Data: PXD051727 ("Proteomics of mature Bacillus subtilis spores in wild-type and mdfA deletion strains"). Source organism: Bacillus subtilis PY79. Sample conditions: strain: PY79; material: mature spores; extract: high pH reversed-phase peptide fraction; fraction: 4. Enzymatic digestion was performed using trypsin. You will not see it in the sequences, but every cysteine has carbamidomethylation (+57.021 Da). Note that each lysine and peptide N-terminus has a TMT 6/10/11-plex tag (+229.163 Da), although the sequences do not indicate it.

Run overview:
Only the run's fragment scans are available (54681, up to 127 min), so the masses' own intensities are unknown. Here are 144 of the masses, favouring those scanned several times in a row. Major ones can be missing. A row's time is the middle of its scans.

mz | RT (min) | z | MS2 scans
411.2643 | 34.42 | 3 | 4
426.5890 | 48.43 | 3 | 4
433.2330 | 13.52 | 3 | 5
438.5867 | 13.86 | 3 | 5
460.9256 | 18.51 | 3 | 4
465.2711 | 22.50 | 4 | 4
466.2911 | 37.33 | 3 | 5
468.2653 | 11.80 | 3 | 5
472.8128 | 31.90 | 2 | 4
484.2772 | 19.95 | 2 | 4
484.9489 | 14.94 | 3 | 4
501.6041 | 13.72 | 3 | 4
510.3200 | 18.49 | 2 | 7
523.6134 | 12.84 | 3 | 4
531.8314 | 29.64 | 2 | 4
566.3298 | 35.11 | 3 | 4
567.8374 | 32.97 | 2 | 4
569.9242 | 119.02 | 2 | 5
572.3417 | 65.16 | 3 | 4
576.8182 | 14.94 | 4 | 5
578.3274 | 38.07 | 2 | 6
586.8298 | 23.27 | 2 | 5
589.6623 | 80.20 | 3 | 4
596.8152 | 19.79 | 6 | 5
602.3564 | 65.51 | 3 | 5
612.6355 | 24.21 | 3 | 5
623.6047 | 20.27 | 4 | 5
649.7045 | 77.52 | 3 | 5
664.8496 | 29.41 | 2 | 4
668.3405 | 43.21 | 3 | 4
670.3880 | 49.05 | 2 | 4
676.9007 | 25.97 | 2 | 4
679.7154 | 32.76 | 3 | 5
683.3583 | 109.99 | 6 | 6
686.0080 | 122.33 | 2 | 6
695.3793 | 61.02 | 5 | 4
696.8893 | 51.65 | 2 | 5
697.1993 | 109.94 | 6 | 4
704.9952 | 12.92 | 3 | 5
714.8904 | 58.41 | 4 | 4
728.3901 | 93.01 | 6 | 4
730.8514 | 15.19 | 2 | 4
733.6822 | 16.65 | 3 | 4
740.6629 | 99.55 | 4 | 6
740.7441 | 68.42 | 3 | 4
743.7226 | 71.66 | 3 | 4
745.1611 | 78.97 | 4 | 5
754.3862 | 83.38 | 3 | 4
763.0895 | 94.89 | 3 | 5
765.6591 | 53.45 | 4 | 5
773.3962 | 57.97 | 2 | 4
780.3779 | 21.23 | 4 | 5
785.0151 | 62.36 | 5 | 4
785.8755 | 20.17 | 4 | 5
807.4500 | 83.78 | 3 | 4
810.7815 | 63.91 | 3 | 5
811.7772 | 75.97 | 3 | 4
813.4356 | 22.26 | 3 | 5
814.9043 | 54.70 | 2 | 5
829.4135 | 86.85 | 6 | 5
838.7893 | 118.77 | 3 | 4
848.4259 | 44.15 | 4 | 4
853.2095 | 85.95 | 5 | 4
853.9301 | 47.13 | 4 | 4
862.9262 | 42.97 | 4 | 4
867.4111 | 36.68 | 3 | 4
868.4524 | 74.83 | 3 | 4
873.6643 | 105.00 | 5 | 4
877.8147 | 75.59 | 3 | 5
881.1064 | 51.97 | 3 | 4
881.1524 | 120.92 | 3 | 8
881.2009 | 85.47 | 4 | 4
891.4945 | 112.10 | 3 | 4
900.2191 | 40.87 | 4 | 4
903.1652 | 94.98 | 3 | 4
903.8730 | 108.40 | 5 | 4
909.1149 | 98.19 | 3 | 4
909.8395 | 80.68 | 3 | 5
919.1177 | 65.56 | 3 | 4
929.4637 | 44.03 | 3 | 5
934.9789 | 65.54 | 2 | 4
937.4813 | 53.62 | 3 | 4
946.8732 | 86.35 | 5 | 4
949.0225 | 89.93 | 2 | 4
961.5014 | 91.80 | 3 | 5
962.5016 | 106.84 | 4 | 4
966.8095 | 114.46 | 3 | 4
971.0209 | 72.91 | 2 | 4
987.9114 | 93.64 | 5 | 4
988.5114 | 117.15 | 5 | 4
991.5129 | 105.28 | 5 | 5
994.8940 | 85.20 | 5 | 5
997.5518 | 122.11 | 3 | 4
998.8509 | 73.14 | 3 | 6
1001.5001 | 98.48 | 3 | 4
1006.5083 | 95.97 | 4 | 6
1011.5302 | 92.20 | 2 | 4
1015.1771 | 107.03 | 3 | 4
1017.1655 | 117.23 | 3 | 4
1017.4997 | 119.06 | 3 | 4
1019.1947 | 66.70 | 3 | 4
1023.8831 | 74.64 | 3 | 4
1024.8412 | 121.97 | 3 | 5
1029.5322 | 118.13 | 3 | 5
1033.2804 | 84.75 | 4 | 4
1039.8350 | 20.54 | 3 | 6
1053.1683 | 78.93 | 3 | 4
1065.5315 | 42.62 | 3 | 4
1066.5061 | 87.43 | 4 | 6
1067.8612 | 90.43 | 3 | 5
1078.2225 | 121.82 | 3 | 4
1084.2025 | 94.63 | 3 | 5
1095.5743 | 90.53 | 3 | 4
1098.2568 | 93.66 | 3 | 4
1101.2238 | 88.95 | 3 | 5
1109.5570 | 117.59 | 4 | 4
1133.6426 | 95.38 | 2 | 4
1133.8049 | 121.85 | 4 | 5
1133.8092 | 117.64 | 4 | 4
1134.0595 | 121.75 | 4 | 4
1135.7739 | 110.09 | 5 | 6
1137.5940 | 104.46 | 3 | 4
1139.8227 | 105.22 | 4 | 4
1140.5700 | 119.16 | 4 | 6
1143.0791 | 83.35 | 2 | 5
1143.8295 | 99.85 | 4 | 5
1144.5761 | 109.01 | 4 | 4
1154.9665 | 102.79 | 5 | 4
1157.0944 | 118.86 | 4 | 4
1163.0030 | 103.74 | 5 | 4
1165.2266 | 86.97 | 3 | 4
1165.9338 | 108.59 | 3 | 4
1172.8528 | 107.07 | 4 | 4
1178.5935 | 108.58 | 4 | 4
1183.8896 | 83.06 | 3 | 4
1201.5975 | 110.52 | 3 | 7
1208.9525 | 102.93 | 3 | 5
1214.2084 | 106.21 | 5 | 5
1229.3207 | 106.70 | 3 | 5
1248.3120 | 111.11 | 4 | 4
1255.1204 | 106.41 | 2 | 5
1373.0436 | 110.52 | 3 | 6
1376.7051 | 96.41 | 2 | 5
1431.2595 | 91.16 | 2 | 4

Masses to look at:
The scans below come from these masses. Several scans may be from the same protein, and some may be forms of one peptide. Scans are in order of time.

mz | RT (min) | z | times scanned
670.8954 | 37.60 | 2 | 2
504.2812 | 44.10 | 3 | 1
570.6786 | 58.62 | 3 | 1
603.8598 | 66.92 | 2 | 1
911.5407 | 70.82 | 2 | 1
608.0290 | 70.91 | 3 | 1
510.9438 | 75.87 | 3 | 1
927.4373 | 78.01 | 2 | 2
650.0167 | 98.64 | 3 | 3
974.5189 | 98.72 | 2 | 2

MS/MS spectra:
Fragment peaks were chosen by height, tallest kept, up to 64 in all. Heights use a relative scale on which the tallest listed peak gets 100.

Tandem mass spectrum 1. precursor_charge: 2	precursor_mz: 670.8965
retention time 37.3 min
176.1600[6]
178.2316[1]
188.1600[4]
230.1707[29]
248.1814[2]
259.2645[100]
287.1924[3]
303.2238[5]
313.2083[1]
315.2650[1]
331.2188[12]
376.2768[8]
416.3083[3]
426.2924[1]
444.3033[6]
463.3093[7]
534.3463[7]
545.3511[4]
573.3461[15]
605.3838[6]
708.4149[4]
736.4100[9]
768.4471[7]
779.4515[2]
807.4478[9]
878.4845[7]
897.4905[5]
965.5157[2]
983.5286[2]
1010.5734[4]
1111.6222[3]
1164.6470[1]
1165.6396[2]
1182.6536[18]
Best hit: TIEYAASK
Confidence: firm
Protein: Stage V sporulation protein AE (spoVAEA, P40870)
Annotation: 230.17 = tag ion; 303.22 = a1+; 331.22 = b1+; 376.28 = y1+; 416.31 = a2+; 426.29 = b2-H2O+; 444.30 = b2+; 463.31 = y2+; 534.35 = y3+; 545.35 = a3+; 573.35 = b3+; 605.38 = y4+; 708.41 = a4+; 736.41 = b4+; 768.45 = y5+; 779.45 = a5+; 807.45 = b5+; 878.48 = b6+; 897.49 = y6+; 965.52 = b7+; 1010.57 = y7+

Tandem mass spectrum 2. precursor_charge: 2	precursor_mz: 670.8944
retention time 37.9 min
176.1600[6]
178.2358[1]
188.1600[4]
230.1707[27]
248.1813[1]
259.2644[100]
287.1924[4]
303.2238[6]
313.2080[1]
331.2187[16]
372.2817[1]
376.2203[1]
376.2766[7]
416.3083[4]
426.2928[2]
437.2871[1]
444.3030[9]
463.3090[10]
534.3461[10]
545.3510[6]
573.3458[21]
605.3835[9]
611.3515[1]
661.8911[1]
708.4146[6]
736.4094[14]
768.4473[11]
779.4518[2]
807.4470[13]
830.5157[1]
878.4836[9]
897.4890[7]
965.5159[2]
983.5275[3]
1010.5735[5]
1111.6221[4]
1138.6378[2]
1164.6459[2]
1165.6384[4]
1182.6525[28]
Same precursor as scan 1. The peaks in common include scan 1's b7+, y1+, y2+, y3+, y4+, y5+, y6+ and y7+.
Best hit: TIEYAASK
Confidence: firm
Protein: Stage V sporulation protein AE (spoVAEA, P40870)
Annotation: 230.17 = tag ion; 303.22 = a1+; 331.22 = b1+; 376.28 = y1+; 416.31 = a2+; 426.29 = b2-H2O+; 444.30 = b2+; 463.31 = y2+; 534.35 = y3+; 545.35 = a3+; 573.35 = b3+; 605.38 = y4+; 661.89 = p-H2O++; 708.41 = a4+; 736.41 = b4+; 768.45 = y5+; 779.45 = a5+; 807.45 = b5+; 878.48 = b6+; 897.49 = y6+; 965.52 = b7+; 1010.57 = y7+

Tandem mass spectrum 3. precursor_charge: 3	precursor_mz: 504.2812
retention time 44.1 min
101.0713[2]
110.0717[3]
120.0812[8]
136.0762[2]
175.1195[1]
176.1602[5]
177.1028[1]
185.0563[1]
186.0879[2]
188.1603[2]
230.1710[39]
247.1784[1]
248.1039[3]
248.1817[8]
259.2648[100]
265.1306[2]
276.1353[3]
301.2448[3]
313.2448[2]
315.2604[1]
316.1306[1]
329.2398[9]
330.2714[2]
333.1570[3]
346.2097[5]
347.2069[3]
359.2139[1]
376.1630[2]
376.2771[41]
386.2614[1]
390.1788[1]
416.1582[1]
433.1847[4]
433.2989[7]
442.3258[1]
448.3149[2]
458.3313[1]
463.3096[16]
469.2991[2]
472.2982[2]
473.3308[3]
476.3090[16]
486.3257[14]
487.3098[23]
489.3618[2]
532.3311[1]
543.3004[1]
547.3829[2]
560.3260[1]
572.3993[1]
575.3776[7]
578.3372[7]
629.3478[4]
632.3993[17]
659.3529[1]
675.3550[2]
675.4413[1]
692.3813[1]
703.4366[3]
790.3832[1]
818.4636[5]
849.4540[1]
Best hit: GEGVGM[Oxidation]VM[Oxidation]LK
Confidence: tentative
Protein: Polyketide synthase PksJ (pksJ, P40806), if the peptide is right
Annotation: 230.17 = tag ion; 376.28 = y1+; 489.36 = y2+; 572.40 = y3-CH4SO+; 629.35 = b5+

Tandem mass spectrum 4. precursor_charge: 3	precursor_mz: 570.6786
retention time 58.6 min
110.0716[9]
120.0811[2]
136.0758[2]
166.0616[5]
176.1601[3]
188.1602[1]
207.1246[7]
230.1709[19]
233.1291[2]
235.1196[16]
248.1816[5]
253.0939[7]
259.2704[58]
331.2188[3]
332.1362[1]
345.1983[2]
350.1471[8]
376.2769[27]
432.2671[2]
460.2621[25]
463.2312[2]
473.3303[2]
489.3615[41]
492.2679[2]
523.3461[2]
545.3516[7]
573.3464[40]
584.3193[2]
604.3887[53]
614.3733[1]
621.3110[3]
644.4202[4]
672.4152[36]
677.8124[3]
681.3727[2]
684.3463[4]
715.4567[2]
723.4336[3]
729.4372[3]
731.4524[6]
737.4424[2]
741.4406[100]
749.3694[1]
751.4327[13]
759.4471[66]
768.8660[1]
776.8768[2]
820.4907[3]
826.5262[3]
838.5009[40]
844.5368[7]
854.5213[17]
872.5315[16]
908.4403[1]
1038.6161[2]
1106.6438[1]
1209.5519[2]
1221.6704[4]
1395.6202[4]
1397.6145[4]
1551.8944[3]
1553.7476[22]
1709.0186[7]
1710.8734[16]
Best hit: TEIVSLPHDIK
Confidence: firm
Protein: UPF0053 protein YhdP (yhdP, O07585)
Annotation: 110.07 = immonium H; 207.12 = PH-CO internal; 230.17 = tag ion; 235.12 = PH internal; 253.09 = HD internal; 331.22 = b1+; 350.15 = PHD internal; 376.28 = y1+; 432.27 = a2+; 460.26 = b2+; 463.23 = LPHD internal; 489.36 = y2+; 545.35 = a3+; 573.35 = b3+; 604.39 = y3+; 644.42 = a4+; 672.42 = b4+; 723.43 = y4-H2O+; 731.45 = a5+; 741.44 = y4+; 759.45 = b5+; 820.49 = y5-H2O+; 838.50 = y5+; 844.54 = a6+; 854.52 = b6-H2O+; 872.53 = b6+; 1038.62 = y7+; 1106.64 = b8+; 1221.67 = b9+

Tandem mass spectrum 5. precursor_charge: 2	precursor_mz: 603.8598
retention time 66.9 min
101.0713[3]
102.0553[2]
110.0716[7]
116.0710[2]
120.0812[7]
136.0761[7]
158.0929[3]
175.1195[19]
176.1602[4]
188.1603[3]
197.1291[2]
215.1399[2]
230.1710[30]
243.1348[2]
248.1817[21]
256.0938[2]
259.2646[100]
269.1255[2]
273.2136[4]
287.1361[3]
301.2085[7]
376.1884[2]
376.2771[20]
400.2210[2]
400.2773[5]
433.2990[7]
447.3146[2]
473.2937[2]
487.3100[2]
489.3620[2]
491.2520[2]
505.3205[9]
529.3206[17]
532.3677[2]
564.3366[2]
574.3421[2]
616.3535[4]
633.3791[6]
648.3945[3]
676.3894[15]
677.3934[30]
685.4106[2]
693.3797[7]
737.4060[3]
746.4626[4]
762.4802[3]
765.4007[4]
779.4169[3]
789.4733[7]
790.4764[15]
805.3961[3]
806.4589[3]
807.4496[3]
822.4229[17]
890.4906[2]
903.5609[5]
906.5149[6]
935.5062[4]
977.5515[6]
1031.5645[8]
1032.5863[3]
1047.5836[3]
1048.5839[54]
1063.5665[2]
Best hit: AVESSQK
Confidence: speculative
Next best: AVEFILER as its M+1 isotope [speculative]
Annotation (first sequence): 101.07 = immonium Q; 102.06 = immonium E; 230.17 = tag ion; 273.21 = a1+; 301.21 = b1+; 376.28 = y1+; 400.28 = b2+; 487.31 = y2-NH3+; 529.32 = b3+; 574.34 = y3-NH3+; 616.35 = b4+; 807.45 = y5+; 906.51 = y6+

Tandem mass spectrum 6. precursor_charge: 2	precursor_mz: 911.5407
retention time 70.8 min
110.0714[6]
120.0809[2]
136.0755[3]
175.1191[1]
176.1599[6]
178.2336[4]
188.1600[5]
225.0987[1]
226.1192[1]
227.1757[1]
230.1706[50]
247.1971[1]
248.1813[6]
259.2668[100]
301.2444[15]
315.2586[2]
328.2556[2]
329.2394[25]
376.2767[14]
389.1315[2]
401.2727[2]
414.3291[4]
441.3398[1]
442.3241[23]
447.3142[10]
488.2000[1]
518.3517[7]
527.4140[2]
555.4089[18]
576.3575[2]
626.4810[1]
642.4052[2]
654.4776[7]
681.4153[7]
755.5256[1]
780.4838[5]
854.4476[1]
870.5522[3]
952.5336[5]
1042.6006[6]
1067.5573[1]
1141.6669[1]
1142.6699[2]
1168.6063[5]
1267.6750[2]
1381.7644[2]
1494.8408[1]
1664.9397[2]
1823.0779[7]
Best hit: VILVTDGDVYAAK
Confidence: firm
Protein: Stage V sporulation protein AE (spoVAEA, P40870)
Annotation: 136.08 = immonium Y; 227.18 = IL internal; 230.17 = tag ion; 301.24 = a1+; 329.24 = b1+; 376.28 = y1+; 389.13 = TDGD internal; 414.33 = a2+; 442.32 = b2+; 447.31 = y2+; 518.35 = y3+; 527.41 = a3+; 555.41 = b3+; 626.48 = a4+; 654.48 = b4+; 681.42 = y4+; 755.53 = b5+; 780.48 = y5+; 870.55 = b6+; 952.53 = y7+; 1042.60 = b8+; 1067.56 = y8+; 1141.67 = b9+; 1142.67 = b9+ 13C; 1168.61 = y9+; 1267.68 = y10+

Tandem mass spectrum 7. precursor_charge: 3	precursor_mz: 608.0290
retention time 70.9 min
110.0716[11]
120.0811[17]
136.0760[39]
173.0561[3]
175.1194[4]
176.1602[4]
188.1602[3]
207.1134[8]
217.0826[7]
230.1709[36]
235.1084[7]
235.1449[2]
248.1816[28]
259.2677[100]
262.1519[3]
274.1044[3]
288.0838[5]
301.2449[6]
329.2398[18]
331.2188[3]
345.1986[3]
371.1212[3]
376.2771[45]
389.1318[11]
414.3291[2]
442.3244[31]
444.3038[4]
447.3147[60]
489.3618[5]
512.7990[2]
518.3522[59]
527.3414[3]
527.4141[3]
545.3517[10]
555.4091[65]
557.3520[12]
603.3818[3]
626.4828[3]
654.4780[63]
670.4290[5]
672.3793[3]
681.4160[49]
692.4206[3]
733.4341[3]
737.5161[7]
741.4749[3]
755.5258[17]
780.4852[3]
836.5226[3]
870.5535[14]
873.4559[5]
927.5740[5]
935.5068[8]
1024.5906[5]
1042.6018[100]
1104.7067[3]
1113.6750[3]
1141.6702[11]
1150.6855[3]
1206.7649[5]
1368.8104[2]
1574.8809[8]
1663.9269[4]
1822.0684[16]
Same neutral mass as scan 6, in a different charge state and at about the same time. The peaks in common include that scan's b6+, b8+, b9+, y1+, y2+, y3+, y4+ and y5+.
Best hit: VILVTDGDVYAAK
Confidence: firm
Protein: Stage V sporulation protein AE (spoVAEA, P40870)
Annotation: 136.08 = immonium Y; 173.06 = DG internal; 207.11 = YA-CO internal; 217.08 = TD internal; 230.17 = tag ion; 235.11 = YA internal; 274.10 = TDG internal; 288.08 = DGD internal; 301.24 = a1+; 329.24 = b1+; 376.28 = y1+; 389.13 = TDGD internal; 414.33 = a2+; 442.32 = b2+; 447.31 = y2+; 518.35 = y3+; 527.41 = a3+; 555.41 = b3+; 626.48 = a4+; 654.48 = b4+; 681.42 = y4+; 737.52 = b5-H2O+; 755.53 = b5+; 780.49 = y5+; 870.55 = b6+; 927.57 = b7+; 935.51 = y7-NH3+; 1024.59 = b8-H2O+; 1042.60 = b8+; 1113.68 = a9+; 1141.67 = b9+; 1822.07 = p+

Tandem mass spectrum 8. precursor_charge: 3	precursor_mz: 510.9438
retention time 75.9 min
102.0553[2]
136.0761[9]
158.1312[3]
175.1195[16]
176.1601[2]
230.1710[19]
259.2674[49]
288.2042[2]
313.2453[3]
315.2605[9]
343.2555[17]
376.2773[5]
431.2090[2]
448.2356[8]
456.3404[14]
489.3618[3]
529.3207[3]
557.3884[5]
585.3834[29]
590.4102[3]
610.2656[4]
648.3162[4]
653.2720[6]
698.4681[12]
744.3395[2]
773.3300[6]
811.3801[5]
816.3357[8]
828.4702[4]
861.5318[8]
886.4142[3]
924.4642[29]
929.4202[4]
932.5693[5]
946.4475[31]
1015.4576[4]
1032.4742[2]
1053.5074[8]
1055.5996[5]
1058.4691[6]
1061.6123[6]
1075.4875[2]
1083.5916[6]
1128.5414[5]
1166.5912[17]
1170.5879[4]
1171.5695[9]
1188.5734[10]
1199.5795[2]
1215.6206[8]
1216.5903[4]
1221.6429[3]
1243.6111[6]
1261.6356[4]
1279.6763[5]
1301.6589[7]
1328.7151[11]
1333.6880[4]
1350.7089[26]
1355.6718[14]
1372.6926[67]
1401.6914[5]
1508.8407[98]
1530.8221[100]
Best hit: unknown

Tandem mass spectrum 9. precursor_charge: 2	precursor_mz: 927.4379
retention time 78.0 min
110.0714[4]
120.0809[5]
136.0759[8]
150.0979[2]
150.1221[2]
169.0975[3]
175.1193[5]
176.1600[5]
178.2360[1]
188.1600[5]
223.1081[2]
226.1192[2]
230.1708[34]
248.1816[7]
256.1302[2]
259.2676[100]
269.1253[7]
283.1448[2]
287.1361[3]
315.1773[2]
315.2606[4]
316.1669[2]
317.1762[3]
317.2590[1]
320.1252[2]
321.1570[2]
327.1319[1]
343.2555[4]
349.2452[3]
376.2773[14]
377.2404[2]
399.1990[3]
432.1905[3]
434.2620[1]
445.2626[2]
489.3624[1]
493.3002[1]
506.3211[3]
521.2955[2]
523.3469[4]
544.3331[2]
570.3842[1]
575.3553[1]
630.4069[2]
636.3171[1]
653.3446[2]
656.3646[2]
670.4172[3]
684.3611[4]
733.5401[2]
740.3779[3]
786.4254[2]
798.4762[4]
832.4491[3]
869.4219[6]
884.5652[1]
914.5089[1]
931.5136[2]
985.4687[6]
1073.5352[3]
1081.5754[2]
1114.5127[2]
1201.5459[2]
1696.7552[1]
Best hit: FGSYWDESPAFYR
Confidence: firm
Protein: Spore coat polysaccharide biosynthesis protein SpsA (spsA, P39621)
Annotation: 120.08 = immonium F; 136.08 = immonium Y; 175.12 = y1+; 230.17 = tag ion; 321.16 = y2-NH3+; 349.25 = a1+; 377.24 = b1+; 434.26 = b2+; 493.30 = a3+; 521.30 = b3+; 636.32 = y5-NH3+; 653.34 = y5+; 656.36 = a4+; 684.36 = b4+; 740.38 = y6+; 869.42 = y7+; 985.47 = b6+; 1114.51 = b7+; 1201.55 = b8+

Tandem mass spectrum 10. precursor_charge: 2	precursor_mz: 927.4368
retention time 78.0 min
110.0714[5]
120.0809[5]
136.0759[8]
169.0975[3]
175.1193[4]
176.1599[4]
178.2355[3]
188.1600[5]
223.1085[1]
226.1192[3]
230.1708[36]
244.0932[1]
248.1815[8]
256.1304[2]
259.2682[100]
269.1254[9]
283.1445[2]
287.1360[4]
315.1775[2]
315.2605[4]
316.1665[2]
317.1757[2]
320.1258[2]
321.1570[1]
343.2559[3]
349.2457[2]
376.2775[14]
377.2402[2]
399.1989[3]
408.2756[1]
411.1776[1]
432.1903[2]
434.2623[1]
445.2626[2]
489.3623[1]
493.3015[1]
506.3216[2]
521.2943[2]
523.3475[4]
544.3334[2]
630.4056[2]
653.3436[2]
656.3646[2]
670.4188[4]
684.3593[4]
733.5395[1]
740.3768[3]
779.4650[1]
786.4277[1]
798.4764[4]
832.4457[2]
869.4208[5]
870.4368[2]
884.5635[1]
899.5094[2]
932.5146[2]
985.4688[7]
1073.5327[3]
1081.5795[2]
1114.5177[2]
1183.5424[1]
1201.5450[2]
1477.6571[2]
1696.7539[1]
Same precursor as scan 9 and at about the same time. Shared peaks include that scan's b4+, b6+, b7+, b8+, y1+, y5+, y6+ and y7+.
Best hit: FGSYWDESPAFYR
Confidence: firm
Protein: Spore coat polysaccharide biosynthesis protein SpsA (spsA, P39621)
Annotation: 120.08 = immonium F; 136.08 = immonium Y; 175.12 = y1+; 230.17 = tag ion; 321.16 = y2-NH3+; 349.25 = a1+; 377.24 = b1+; 434.26 = b2+; 493.30 = a3+; 521.29 = b3+; 653.34 = y5+; 656.36 = a4+; 684.36 = b4+; 740.38 = y6+; 869.42 = y7+; 870.44 = b5+; 985.47 = b6+; 1114.52 = b7+; 1183.54 = b8-H2O+; 1201.55 = b8+; 1477.66 = y12+

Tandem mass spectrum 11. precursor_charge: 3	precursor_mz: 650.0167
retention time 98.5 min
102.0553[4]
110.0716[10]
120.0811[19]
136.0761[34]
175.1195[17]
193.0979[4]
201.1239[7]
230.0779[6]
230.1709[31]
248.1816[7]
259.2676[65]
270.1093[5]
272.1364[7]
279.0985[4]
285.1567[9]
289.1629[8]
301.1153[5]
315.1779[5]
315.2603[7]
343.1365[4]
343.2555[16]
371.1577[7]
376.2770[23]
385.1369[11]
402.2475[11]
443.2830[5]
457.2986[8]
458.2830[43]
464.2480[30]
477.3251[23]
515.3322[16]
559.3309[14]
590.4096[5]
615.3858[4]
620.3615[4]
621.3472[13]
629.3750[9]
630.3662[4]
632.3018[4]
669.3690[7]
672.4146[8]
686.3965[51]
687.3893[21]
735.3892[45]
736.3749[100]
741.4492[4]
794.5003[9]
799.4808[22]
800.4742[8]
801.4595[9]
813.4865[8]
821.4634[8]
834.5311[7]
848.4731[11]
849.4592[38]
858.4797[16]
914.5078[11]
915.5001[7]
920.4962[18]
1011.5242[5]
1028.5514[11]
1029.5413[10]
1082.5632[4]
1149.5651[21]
Best hit: INYDLANDLGNLLNR as its M+1 isotope
Confidence: good
Protein: Methionine--tRNA ligase (metG, P37465)
Annotation: 136.08 = immonium Y; 175.12 = y1+; 230.17 = tag ion; 272.14 = y2-NH3+; 285.16 = LGN internal; 289.16 = y2+; 301.12 = AND internal; 315.26 = a1+; 343.26 = b1+; 402.25 = y3+; 457.30 = b2+; 515.33 = y4+; 620.36 = b3+; 629.38 = y5+; 669.37 = y6-NH3+; 686.40 = y6+; 735.39 = b4+; 799.48 = y7+; 848.47 = b5+; 914.51 = y8+; 1011.52 = y9-NH3+; 1028.55 = y9+; 1082.56 = y10-NH3+

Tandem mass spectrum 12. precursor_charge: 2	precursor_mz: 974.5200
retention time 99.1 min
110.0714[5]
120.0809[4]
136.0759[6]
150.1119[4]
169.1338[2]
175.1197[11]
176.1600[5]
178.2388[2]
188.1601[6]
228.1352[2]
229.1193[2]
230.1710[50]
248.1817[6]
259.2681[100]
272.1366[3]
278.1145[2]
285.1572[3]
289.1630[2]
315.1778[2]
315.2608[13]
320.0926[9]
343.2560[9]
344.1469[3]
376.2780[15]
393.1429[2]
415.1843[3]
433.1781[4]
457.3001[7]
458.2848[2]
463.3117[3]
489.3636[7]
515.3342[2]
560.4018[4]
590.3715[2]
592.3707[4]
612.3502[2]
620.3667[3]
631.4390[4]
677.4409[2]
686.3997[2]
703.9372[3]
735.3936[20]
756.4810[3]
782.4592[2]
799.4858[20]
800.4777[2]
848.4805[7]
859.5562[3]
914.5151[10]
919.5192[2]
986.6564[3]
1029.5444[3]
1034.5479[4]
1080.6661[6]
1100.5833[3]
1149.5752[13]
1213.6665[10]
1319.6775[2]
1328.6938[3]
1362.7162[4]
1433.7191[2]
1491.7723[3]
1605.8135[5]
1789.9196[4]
Best hit: DLEVIDGRYVTPEGR
Confidence: tentative
Protein: Uncharacterized protein YbdO (ybdO, O31437), if the peptide is right
Annotation: 136.08 = immonium Y; 175.12 = y1+; 230.17 = tag ion; 458.28 = b2+; 686.40 = b4+; 799.49 = b5+; 914.52 = b6+; 1034.55 = y9+; 1149.58 = y10+

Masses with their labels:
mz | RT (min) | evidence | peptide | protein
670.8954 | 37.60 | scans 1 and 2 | TIEYAASK | spoVAEA
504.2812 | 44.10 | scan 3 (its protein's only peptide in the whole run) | GEGVGM[Oxidation]VM[Oxidation]LK (only a guess) | pksJ, if the peptide is right (rests on one peptide)
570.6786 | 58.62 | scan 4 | TEIVSLPHDIK | yhdP
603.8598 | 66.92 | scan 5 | AVESSQK (only a guess) | -
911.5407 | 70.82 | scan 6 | VILVTDGDVYAAK | spoVAEA
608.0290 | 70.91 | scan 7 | VILVTDGDVYAAK | spoVAEA
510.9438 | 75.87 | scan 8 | no label | -
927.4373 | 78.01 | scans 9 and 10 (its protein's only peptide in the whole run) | FGSYWDESPAFYR | spsA (rests on one peptide)
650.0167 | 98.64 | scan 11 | INYDLANDLGNLLNR as its M+1 isotope | metG
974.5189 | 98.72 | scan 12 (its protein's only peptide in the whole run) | DLEVIDGRYVTPEGR (only a guess) | ybdO, if the peptide is right (rests on one peptide)

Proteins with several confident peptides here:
- Scans 1, 2, 6 and 7: 2 peptides of Stage V sporulation protein AE (spoVAEA, P40870). These scans cover residues 7-27 of its 203 residues.